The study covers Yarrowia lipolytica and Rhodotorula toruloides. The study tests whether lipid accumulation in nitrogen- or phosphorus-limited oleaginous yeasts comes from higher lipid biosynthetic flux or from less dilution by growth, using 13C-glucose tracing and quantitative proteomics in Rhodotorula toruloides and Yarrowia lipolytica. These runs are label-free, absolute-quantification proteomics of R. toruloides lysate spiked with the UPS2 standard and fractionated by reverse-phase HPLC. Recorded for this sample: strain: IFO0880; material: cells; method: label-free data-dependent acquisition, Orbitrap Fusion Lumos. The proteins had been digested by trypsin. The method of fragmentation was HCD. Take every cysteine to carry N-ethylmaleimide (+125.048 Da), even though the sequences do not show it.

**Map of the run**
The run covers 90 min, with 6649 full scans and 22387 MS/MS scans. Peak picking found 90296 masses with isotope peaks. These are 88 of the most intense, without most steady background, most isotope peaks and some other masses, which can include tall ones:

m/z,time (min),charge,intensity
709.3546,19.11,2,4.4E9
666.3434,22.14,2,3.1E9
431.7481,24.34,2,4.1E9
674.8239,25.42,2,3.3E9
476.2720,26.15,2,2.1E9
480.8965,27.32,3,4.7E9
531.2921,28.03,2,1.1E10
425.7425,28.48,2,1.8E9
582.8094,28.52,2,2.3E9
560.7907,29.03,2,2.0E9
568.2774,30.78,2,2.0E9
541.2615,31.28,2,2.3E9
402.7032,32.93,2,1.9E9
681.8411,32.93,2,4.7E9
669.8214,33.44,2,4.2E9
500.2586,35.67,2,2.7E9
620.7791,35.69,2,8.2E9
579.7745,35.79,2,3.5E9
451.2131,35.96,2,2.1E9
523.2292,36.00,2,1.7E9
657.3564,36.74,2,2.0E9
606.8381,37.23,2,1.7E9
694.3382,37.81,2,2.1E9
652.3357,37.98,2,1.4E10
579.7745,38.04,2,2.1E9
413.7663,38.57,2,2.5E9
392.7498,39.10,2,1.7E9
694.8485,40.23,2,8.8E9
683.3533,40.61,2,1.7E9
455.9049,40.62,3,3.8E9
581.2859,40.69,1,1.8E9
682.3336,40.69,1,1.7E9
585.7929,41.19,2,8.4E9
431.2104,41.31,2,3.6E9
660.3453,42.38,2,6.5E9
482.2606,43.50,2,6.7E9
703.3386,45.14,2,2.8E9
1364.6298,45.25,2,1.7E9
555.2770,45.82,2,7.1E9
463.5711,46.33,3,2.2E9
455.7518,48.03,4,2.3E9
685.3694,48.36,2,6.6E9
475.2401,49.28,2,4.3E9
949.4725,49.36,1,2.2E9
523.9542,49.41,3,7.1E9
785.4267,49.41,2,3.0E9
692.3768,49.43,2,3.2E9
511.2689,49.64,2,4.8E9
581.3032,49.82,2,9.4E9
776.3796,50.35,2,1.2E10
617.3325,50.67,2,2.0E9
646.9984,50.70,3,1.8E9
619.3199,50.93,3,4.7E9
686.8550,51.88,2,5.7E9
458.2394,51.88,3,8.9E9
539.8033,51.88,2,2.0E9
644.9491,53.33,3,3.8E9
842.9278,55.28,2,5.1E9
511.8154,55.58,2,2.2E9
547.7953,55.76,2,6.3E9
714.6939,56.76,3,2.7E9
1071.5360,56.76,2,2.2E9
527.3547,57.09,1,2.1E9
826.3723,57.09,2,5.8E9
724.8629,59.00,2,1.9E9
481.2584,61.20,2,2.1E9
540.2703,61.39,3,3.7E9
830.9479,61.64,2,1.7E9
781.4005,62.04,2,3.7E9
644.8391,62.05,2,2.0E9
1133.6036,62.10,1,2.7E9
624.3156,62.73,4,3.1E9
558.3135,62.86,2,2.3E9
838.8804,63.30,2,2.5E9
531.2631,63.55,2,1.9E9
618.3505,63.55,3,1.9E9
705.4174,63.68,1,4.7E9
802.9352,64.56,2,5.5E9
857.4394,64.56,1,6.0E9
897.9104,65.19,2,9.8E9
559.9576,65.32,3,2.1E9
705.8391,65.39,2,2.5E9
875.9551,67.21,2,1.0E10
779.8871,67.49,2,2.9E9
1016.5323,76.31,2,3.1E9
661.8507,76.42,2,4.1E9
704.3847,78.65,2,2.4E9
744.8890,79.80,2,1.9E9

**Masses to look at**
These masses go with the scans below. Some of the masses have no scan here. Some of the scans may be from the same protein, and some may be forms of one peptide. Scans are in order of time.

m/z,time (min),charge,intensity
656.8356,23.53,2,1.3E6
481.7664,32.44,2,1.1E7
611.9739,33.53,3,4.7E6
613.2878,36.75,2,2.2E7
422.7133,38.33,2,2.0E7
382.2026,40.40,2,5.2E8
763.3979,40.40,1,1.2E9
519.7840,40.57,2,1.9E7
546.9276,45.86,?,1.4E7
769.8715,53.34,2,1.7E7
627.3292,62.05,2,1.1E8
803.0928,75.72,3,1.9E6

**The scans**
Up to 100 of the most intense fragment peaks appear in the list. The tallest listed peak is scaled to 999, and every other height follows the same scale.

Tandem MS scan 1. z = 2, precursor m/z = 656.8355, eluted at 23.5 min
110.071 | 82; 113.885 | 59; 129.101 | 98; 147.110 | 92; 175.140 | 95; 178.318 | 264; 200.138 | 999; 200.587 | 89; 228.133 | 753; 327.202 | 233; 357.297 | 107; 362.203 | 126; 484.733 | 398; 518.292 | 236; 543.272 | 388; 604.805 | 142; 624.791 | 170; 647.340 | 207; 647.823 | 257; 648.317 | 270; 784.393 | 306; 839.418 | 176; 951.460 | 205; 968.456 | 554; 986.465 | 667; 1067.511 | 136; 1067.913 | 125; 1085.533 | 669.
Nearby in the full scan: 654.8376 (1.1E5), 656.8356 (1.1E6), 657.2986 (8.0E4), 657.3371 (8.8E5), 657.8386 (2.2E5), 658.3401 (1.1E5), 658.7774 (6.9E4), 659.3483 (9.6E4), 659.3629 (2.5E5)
Annotated peaks: 147.110 [y1 +K], 362.203 [y3 +SQ], 518.292 [y5 +GV], 647.340 [y6 +E], 784.393 [y7 +H], 986.465 [y8 +W[Oxidation]], 1085.533 [y9 +V], 543.272 [y9 2+], 228.133 [b2 +NI], 327.202 [b3 +V], 951.460 [b8], 129.101 [y1-H2O], 968.456 [y8-H2O], 484.733 [y8-H2O 2+], 200.138 [a2], 647.823 [prec-H2O 2+], 648.317 [prec-NH3 2+], 110.071 [imm. H]
Best candidate: NIVW[Oxidation]HEGVSQK
Certainty: medium
From: Adenylyl-sulfate kinase (FGENESH: predicted gene_1.301, A0A061AW89), if the peptide is right

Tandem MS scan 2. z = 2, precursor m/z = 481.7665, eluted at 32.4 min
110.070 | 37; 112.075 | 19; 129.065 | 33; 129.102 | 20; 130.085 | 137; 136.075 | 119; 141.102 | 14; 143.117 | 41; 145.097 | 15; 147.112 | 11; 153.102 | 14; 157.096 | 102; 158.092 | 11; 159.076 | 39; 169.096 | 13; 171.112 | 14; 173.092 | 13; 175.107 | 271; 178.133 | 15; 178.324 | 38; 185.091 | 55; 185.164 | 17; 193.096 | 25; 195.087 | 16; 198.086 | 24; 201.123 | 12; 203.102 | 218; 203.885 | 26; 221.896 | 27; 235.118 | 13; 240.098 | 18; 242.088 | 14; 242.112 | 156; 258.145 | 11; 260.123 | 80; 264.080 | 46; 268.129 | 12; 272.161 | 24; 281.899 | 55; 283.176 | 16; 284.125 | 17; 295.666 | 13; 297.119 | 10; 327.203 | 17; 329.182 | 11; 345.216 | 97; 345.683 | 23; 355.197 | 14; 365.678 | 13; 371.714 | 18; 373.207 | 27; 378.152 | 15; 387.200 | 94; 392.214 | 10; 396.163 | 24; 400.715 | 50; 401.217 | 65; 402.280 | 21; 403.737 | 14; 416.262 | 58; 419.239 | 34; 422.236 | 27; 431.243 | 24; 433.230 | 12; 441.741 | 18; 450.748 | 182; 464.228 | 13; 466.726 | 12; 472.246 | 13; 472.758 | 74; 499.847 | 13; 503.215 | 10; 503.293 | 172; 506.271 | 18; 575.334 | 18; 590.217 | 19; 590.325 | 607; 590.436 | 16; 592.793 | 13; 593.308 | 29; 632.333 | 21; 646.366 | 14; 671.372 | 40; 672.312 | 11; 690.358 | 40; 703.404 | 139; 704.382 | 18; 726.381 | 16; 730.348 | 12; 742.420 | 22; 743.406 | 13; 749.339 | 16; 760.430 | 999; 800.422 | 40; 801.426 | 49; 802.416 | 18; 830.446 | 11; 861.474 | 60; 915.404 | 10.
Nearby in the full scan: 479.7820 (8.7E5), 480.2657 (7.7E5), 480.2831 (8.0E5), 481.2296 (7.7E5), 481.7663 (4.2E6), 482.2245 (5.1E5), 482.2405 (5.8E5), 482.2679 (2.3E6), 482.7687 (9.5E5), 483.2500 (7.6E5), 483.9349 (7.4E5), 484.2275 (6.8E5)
Annotated peaks: 416.262 [y4], 503.293 [y5 +S], 590.325 [y6 +S], 295.666 [y6 2+], 703.404 [y7 +L], 760.430 [y8 +G], 861.474 [y9 +T], 431.243 [y9 2+], 203.102 [b2 +TT], 260.123 [b3 +G], 373.207 [b4 +L], 158.092 [y1-NH3], 742.420 [y8-H2O], 743.406 [y8-NH3], 371.714 [y8-H2O 2+], 422.236 [y9-H2O 2+], 185.091 [b2-H2O], 242.112 [b3-H2O], 355.197 [b4-H2O], 175.107 [a2], 472.758 [prec-H2O 2+], 129.065 [int. AG], 143.117 [int. GL-CO], 159.076 [int. TG], 171.112 [int. GL], 201.123 [int. LS], 258.145 [int. GLS], 272.161 [int. TGL], 329.182 [int. SAGL]
Best candidate: TTGLSSAGLR
Certainty: high
From: BY PROTMAP: gi|472585776|gb|EMS23327.1| Adipose-regulatory protein, Seipin family protein [Rhodosporidium toruloides NP11] gi|647400536|emb|CDR46095.1| RHTO0S12e00298g1_1 [Rhodosporidium toruloides] (FGENESH: predicted gene_14.260, A0A0K3CMH2)

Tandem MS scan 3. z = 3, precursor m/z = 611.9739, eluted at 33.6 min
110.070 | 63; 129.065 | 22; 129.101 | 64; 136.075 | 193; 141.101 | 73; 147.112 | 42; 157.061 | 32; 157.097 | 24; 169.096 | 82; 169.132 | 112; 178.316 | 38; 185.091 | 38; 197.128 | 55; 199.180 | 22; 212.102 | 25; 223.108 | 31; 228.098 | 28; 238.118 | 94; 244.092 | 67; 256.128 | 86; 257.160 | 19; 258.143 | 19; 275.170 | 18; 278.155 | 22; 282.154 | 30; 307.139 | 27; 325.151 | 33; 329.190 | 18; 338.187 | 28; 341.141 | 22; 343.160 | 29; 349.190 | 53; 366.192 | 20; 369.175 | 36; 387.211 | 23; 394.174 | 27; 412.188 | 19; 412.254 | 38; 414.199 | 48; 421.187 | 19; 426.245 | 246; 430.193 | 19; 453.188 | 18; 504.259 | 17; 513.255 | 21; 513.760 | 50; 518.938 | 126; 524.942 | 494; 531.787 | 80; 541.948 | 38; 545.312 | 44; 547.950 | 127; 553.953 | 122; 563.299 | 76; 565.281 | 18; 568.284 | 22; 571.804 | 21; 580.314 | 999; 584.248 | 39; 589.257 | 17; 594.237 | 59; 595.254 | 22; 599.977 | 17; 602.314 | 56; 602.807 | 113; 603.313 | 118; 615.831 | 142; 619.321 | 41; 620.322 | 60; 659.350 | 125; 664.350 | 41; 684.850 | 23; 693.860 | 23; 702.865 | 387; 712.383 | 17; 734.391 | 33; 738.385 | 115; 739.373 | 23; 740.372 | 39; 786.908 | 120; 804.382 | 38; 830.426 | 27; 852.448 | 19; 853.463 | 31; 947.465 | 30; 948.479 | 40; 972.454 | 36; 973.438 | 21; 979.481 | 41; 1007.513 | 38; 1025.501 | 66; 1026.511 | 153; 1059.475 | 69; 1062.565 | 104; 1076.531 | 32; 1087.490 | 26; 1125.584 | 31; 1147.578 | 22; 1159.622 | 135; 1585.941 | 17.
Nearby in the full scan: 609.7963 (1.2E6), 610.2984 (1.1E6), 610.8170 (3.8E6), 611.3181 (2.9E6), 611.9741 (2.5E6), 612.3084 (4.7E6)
Annotated peaks: 329.190 [y3 +PGR], 426.245 [y4 +P], 563.299 [y5 +H], 282.154 [y5 2+], 664.350 [y6 +T], 1062.565 [y10], 531.787 [y10 2+], 1159.622 [y11 +P], 580.314 [y11 2+], 615.831 [y12 2+ +A], 659.350 [y13 2+ +S], 702.865 [y14 2+ +S], 738.385 [y15 2+ +A], 786.908 [y16 2+ +P], 524.942 [y16 3+], 830.426 [y17 2+ +S], 553.953 [y17 3+], 430.193 [b5], 948.479 [y9-NH3], 571.804 [y11-NH3 2+], 693.860 [y14-H2O 2+], 157.061 [b2-H2O], 244.092 [b3-H2O], 341.141 [b4-H2O], 412.188 [b5-H2O], 141.101 [int. PA-CO], 157.097 [int. SP-CO], 169.096 [int. PA], 185.091 [int. SP], 238.118 [int. SPA-H2O], 256.128 [int. SPA], 343.160 [int. SSPA], 414.199 [int. PASSA], 110.070 [imm. H]
Best candidate: SSSPASSAPPSTLTHPPGR
Certainty: high
From: BY PROTMAP: gi|342319058|gb|EGU11010.1| putative RAD57 protein [Rhodotorula glutinis ATCC 204091] (FGENESH: predicted gene_14.19, A0A0K3CNN9)

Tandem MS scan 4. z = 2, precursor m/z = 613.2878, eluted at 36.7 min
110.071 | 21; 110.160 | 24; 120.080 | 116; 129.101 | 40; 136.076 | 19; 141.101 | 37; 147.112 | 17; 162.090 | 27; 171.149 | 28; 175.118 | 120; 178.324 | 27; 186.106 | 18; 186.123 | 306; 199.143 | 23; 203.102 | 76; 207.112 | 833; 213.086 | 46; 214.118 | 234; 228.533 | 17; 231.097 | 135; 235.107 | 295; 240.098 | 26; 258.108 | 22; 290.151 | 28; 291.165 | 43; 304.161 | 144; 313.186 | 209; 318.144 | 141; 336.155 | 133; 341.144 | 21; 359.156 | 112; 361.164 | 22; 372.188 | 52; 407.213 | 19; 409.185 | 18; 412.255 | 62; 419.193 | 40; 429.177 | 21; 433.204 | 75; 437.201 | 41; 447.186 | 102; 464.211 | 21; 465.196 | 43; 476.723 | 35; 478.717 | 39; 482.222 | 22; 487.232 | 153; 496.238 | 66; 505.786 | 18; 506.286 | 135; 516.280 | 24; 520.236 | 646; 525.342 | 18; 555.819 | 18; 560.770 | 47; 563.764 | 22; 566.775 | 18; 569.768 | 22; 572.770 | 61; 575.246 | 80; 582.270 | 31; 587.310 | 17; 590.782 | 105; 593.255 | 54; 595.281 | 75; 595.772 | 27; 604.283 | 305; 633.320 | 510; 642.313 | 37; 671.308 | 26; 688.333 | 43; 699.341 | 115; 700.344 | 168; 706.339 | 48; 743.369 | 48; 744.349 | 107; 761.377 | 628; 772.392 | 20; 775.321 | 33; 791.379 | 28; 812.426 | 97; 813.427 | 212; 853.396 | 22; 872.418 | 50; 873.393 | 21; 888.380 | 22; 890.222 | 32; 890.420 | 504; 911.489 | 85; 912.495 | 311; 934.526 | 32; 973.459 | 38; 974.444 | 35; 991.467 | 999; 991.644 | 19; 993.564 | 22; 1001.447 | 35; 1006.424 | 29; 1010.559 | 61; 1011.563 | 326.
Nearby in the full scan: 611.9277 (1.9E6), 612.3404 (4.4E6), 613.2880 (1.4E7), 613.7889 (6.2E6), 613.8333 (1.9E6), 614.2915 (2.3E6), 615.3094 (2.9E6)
Annotated peaks: 175.118 [y1 +R], 304.161 [y2 +E], 433.204 [y3 +E], 520.236 [y4 +S], 633.320 [y5 +I], 761.377 [y6 +Q], 890.420 [y7 +E], 991.467 [y8 +T], 496.238 [y8 2+], 569.768 [y9 2+ +F], 235.107 [b2 +SF], 336.155 [b3 +T], 465.196 [b4 +E], 593.255 [b5 +Q], 706.339 [b6 +I], 743.369 [y6-H2O], 744.349 [y6-NH3], 372.188 [y6-H2O 2+], 873.393 [y7-NH3], 437.201 [y7-NH3 2+], 973.459 [y8-H2O], 974.444 [y8-NH3], 487.232 [y8-H2O 2+], 560.770 [y9-H2O 2+], 318.144 [b3-H2O], 447.186 [b4-H2O], 575.246 [b5-H2O], 688.333 [b6-H2O], 207.112 [a2], 604.283 [prec-H2O 2+], 203.102 [int. TE-CO], 213.086 [int. TE-H2O], 231.097 [int. TE], 240.098 [int. EQ-H2O], 258.108 [int. EQ], 341.144 [int. TEQ-H2O], 359.156 [int. TEQ], 120.080 [imm. F]
Best candidate: SFTEQISEER
Certainty: high
From: Competence/damage-inducible protein CinA (FGENESH: predicted gene_6.4, A0A0K3CJ52)

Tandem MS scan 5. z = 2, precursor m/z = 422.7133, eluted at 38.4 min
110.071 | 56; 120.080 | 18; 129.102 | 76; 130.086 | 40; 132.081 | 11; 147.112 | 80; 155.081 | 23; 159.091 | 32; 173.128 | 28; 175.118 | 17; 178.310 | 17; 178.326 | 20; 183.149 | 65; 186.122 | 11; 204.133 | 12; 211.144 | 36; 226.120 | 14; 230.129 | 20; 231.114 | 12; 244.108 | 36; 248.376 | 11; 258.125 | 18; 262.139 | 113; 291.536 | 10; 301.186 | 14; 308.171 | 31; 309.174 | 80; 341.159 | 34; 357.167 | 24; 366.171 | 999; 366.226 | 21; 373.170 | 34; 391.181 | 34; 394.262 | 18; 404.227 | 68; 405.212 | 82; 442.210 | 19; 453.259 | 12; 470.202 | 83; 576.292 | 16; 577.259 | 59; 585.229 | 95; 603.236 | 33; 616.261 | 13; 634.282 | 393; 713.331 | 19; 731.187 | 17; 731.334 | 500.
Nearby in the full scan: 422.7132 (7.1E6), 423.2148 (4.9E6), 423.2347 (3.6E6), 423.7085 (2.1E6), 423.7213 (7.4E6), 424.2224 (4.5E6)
Annotated peaks: 147.112 [y1 +K], 262.139 [y2 +D], 391.181 [y3 +E], 577.259 [y4 +W], 634.282 [y5 +G], 731.334 [y6 +P], 366.171 [y6 2+], 211.144 [b2 +LP], 129.102 [y1-H2O], 130.086 [y1-NH3], 373.170 [y3-H2O], 357.167 [y6-H2O 2+], 183.149 [a2], 155.081 [int. PG], 244.108 [int. GW], 341.159 [int. PGW], 470.202 [int. PGWE], 585.229 [int. PGWED], 159.091 [imm. W]
Best candidate: LPGWEDK
Certainty: high
From: Competence/damage-inducible protein CinA (FGENESH: predicted gene_6.4, A0A0K3CJ52)

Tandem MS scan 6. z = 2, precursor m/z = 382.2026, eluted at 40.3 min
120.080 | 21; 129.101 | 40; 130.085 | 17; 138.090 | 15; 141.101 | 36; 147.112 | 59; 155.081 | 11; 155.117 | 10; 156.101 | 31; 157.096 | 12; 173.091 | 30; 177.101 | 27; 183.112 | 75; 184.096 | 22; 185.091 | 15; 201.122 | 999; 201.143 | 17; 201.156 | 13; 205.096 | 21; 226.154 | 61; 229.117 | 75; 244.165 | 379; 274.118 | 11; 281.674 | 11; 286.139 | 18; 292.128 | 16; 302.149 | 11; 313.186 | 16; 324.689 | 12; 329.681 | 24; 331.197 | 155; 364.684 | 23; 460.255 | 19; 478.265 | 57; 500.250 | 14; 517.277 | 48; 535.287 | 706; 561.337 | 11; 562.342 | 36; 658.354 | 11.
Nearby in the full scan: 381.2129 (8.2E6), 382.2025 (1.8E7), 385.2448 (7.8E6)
Annotated peaks: 147.112 [y1 +K], 244.165 [y2 +P], 331.197 [y3 +S], 478.265 [y4 +F], 535.287 [y5 +G], 324.689 [y6 2+ +L], 229.117 [b2 +DL], 286.139 [b3 +G], 129.101 [y1-H2O], 130.085 [y1-NH3], 226.154 [y2-H2O], 313.186 [y3-H2O], 460.255 [y4-H2O], 517.277 [y5-H2O], 201.122 [a2], 157.096 [int. SP-CO], 177.101 [int. GF-CO], 185.091 [int. SP], 205.096 [int. GF], 274.118 [int. GFS-H2O], 292.128 [int. GFS], 120.080 [imm. F]
Best candidate: DLGFSPK
Certainty: high
From: Adenylyl-sulfate kinase (FGENESH: predicted gene_1.301, A0A061AW89)

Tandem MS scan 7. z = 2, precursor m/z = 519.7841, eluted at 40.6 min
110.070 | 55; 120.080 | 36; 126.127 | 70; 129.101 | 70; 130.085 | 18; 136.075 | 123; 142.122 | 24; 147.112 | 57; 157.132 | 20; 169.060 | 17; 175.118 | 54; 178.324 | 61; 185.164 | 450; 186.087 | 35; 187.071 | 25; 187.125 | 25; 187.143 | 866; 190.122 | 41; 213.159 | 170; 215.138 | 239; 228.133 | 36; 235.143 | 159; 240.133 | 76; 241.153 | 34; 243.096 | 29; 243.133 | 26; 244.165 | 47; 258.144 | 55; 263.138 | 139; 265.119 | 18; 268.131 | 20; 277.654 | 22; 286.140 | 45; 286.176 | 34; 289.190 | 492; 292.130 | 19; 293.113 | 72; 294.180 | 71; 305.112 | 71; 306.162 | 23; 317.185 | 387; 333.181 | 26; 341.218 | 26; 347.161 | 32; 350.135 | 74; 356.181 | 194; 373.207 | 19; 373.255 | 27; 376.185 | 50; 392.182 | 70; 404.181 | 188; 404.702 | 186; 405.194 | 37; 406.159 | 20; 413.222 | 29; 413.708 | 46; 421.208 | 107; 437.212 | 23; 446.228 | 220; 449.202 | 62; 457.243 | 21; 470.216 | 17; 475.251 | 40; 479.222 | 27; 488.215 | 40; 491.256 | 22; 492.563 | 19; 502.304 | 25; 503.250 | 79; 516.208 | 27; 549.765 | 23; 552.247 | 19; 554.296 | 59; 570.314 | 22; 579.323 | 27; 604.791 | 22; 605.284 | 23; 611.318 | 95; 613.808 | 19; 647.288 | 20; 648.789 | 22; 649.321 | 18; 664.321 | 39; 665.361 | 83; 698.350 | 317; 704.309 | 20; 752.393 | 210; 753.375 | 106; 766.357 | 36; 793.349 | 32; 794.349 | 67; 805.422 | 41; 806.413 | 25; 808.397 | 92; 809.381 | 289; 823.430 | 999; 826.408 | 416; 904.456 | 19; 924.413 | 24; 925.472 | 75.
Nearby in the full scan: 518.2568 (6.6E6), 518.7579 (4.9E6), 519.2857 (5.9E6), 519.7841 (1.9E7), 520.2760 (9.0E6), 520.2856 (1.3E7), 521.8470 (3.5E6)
Annotated peaks: 147.112 [y1 +K], 294.180 [y2 +F], 457.243 [y3 +Y], 554.296 [y4 +P], 277.654 [y4 2+], 611.318 [y5 +G], 306.162 [y5 2+], 698.350 [y6 +S], 826.408 [y7 +Q], 413.708 [y7 2+], 925.472 [y8 +V], 213.159 [b2 +LV], 341.218 [b3 +Q], 129.101 [y1-H2O], 130.085 [y1-NH3], 808.397 [y7-H2O], 809.381 [y7-NH3], 404.702 [y7-H2O 2+], 405.194 [y7-NH3 2+], 185.164 [a2], 120.080 [imm. F], 136.075 [imm. Y]
Best candidate: LVQSGPYFK
Certainty: high
From: RHTO0S01e15698g1_1 (RHTO0S_01e15698g, A0A061AN51)

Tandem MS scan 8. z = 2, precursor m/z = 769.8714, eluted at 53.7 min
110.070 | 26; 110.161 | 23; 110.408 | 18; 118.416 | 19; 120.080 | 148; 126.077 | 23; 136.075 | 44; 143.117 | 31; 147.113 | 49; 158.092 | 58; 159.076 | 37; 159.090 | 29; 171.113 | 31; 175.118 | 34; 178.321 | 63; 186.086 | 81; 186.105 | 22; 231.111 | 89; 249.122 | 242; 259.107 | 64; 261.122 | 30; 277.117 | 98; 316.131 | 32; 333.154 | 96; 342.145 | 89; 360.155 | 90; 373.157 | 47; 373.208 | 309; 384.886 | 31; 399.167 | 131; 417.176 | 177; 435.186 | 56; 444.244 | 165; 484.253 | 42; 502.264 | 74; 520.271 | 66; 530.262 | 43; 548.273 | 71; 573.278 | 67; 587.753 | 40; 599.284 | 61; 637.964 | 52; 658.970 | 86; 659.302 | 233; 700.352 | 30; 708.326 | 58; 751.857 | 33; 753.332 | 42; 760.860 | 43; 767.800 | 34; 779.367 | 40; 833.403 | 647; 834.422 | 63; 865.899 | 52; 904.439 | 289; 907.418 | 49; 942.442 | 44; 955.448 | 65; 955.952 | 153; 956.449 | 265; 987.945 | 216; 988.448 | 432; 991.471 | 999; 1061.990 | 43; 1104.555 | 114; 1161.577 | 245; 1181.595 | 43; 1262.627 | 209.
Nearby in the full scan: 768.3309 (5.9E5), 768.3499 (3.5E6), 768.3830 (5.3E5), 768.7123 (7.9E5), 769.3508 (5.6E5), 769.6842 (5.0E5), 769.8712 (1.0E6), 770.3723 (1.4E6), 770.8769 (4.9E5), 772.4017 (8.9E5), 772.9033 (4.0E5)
Annotated peaks: 147.113 [y1 +K], 373.208 [y3 +PE], 444.244 [y4 +A], 833.403 [y7 +PYE], 904.439 [y8 +A], 991.471 [y9 +S], 1104.555 [y10 +I], 1161.577 [y11 +G], 1262.627 [y12 +T], 277.117 [b2 +EF], 435.186 [b4 +TG], 548.273 [b5 +I], 259.107 [b2-H2O], 360.155 [b3-H2O], 417.176 [b4-H2O], 530.262 [b5-H2O], 249.122 [a2], 760.860 [prec-H2O 2+], 143.117 [int. GI-CO], 159.076 [int. TG], 171.113 [int. GI], 261.122 [int. PY], 120.080 [imm. F], 136.075 [imm. Y]
Best candidate: EFTGISAPYEAPEK
Certainty: high
From: Adenylyl-sulfate kinase (FGENESH: predicted gene_1.301, A0A061AW89)

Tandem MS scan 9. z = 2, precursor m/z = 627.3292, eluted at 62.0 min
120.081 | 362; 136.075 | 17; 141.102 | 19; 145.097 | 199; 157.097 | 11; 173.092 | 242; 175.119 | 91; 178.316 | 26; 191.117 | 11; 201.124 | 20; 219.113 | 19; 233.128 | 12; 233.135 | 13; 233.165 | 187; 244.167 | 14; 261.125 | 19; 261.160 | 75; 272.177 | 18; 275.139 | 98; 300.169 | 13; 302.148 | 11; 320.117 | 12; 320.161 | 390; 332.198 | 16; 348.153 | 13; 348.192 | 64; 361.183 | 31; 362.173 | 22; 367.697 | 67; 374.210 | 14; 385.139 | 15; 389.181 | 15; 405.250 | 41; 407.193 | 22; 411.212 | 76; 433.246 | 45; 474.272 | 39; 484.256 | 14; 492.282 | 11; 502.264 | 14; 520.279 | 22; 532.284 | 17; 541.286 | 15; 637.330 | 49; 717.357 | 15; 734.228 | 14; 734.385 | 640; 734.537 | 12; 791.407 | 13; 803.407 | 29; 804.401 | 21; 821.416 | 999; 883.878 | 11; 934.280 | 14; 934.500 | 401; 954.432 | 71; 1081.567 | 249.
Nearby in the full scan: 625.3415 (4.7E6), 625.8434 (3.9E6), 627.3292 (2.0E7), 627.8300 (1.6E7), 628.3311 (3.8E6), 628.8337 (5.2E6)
Annotated peaks: 175.119 [y1 +R], 361.183 [y3 +AD], 474.272 [y4 +L], 637.330 [y5 +Y], 734.385 [y6 +P], 367.697 [y6 2+], 821.416 [y7 +S], 411.212 [y7 2+], 934.500 [y8 +I], 1081.567 [y9 +F], 541.286 [y9 2+], 173.092 [b2 +TA], 320.161 [b3 +F], 433.246 [b4 +I], 520.279 [b5 +S], 717.357 [y6-NH3], 803.407 [y7-H2O], 532.284 [y9-H2O 2+], 302.148 [b3-H2O], 502.264 [b5-H2O], 145.097 [a2], 405.250 [a4], 492.282 [a5], 191.117 [int. AF-CO], 201.124 [int. IS], 219.113 [int. AF], 233.128 [int. PY-CO], 233.165 [int. FI-CO], 261.125 [int. PY], 261.160 [int. FI], 332.198 [int. AFI], 348.192 [int. FIS], 374.210 [int. PYL], 120.081 [imm. F], 136.075 [imm. Y]
Best candidate: TAFISPYLADR
Certainty: high
From: Adenylyl-sulfate kinase (FGENESH: predicted gene_1.301, A0A061AW89)

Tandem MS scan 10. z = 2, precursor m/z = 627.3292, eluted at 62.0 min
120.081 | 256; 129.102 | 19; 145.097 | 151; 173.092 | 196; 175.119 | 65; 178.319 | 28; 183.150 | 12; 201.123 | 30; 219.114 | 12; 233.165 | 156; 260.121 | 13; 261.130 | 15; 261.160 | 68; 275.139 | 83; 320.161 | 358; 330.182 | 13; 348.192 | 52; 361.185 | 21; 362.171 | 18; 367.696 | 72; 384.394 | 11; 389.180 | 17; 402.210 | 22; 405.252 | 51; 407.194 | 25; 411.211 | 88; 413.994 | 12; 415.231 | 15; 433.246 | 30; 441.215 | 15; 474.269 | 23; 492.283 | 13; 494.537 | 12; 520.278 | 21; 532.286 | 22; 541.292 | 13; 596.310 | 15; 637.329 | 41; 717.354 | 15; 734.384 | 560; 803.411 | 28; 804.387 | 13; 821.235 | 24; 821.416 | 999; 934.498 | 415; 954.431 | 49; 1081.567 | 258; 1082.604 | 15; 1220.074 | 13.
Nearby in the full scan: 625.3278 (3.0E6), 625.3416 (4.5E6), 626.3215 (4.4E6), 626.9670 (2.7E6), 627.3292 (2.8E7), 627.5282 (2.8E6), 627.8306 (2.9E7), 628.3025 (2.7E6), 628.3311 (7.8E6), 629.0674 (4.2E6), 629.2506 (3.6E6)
Same precursor as scan 9 and at about the same time. The peaks in common include that scan's y5, y6, y6 2+, y7, y7 2+, y8, y9 and y9 2+.
Annotated peaks: 175.119 [y1 +R], 361.185 [y3 +AD], 474.269 [y4 +L], 637.329 [y5 +Y], 734.384 [y6 +P], 367.696 [y6 2+], 821.416 [y7 +S], 411.211 [y7 2+], 934.498 [y8 +I], 1081.567 [y9 +F], 541.292 [y9 2+], 173.092 [b2 +TA], 320.161 [b3 +F], 433.246 [b4 +I], 520.278 [b5 +S], 717.354 [y6-NH3], 803.411 [y7-H2O], 804.387 [y7-NH3], 402.210 [y7-H2O 2+], 532.286 [y9-H2O 2+], 415.231 [b4-H2O], 145.097 [a2], 405.252 [a4], 492.283 [a5], 201.123 [int. IS], 219.114 [int. AF], 233.165 [int. FI-CO], 261.160 [int. FI], 330.182 [int. FIS-H2O], 348.192 [int. FIS], 120.081 [imm. F]
Best candidate: TAFISPYLADR
Certainty: high
From: Adenylyl-sulfate kinase (FGENESH: predicted gene_1.301, A0A061AW89)

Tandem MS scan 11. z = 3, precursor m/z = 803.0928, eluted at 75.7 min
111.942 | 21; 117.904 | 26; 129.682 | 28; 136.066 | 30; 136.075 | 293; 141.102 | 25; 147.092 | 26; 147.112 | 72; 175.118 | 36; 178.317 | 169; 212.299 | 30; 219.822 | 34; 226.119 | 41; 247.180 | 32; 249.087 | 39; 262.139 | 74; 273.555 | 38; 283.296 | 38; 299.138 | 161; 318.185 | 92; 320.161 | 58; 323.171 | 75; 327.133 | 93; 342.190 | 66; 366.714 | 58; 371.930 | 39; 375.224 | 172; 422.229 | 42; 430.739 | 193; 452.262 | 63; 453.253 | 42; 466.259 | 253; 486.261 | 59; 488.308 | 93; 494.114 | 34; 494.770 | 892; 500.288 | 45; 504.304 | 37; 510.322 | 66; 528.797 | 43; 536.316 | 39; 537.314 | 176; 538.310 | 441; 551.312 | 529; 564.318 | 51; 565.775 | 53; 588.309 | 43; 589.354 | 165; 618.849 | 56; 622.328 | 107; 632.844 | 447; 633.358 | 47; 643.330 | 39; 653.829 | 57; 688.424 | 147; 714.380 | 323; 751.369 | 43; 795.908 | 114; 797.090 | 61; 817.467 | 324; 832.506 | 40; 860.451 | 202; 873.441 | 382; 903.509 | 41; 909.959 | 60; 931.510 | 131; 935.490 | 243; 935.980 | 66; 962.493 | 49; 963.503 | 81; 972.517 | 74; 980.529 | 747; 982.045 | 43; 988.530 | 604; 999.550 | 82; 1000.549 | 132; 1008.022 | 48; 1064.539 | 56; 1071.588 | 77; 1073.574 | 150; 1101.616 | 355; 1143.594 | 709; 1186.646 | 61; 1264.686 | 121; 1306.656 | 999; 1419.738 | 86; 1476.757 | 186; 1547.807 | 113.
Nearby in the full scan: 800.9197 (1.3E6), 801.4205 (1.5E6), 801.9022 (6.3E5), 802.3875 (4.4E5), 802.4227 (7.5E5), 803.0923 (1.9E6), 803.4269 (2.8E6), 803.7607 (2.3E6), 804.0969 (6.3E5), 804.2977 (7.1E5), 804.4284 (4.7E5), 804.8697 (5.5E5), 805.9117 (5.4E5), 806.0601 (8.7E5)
Annotated peaks: 147.112 [y1 +K], 262.139 [y2 +D], 375.224 [y3 +L], 488.308 [y4 +I], 589.354 [y5 +T], 688.424 [y6 +V], 817.467 [y7 +E], 980.529 [y8 +Y], 1143.594 [y9 +Y], 1306.656 [y10 +Y], 653.829 [y10 2+], 1419.738 [y11 +I], 1476.757 [y12 +G], 1547.807 [y13 +A], 935.490 [y16 2+ +PPQ], 342.190 [b3 +ANR], 538.310 [b5 +PV], 318.185 [b6 2+ +P], 366.714 [b7 2+ +P], 430.739 [b8 2+ +Q], 931.510 [b9 +A], 466.259 [b9 2+], 988.530 [b10 +G], 494.770 [b10 2+], 1101.616 [b11 +I], 551.312 [b11 2+], 1264.686 [b12 +Y], 632.844 [b12 2+], 714.380 [b13 2+ +Y], 795.908 [b14 2+ +Y], 909.959 [b16 2+ +EV], 1073.574 [b19 2+ +TIL], 963.503 [y8-NH3], 422.229 [b8-NH3 2+], 486.261 [b10-NH3 2+], 1008.022 [b18-H2O 2+], 797.090 [prec-H2O 3+], 226.119 [int. PQ], 299.138 [int. YY-CO], 323.171 [int. PPQ], 327.133 [int. YY], 564.318 [int. PPQAGI], 136.075 [imm. Y]
Best candidate: ANRPVPPQAGIYYYEVTILDK
Certainty: high
From: Competence/damage-inducible protein CinA (FGENESH: predicted gene_6.4, A0A0K3CJ52)

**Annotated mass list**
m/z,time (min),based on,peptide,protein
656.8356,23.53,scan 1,NIVW[Oxidation]HEGVSQK (uncertain),"Adenylyl-sulfate kinase (A0A061AW89), if the peptide is right"
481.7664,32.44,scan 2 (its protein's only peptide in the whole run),TTGLSSAGLR,"BY PROTMAP: gi|472585776|gb|EMS23327.1| Adipose-regulatory protein, Seipin family protein [Rhodosporidium toruloides NP11] gi|647400536|emb|CDR46095.1| RHTO0S12e00298g1_1 [Rhodosporidium toruloides] (A0A0K3CMH2) (rests on one peptide)"
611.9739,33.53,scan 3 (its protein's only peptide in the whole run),SSSPASSAPPSTLTHPPGR,BY PROTMAP: gi|342319058|gb|EGU11010.1| putative RAD57 protein [Rhodotorula glutinis ATCC 204091] (A0A0K3CNN9) (rests on one peptide)
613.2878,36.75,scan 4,SFTEQISEER,Competence/damage-inducible protein CinA (A0A0K3CJ52)
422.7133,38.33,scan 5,LPGWEDK,Competence/damage-inducible protein CinA (A0A0K3CJ52)
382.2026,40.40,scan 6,DLGFSPK,Adenylyl-sulfate kinase (A0A061AW89)
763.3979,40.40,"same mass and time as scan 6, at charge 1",DLGFSPK,Adenylyl-sulfate kinase (A0A061AW89)
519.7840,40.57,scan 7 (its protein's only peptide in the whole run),LVQSGPYFK,RHTO0S01e15698g1_1 (A0A061AN51) (rests on one peptide)
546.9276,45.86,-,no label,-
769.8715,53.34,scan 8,EFTGISAPYEAPEK,Adenylyl-sulfate kinase (A0A061AW89)
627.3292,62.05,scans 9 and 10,TAFISPYLADR,Adenylyl-sulfate kinase (A0A061AW89)
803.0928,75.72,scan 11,ANRPVPPQAGIYYYEVTILDK,Competence/damage-inducible protein CinA (A0A0K3CJ52)

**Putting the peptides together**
- Scans 4, 5 and 11: 3 peptides of Competence/damage-inducible protein CinA (FGENESH: predicted gene_6.4, A0A0K3CJ52). These scans cover residues 182-202, 222-228 and 411-420 of its 664 residues.
- Scans 6, 8, 9 and 10: 3 peptides of Adenylyl-sulfate kinase (FGENESH: predicted gene_1.301, A0A061AW89). These scans cover residues 80-86, 111-121 and 166-179 of its 208 residues. Scan 1 may belong here too.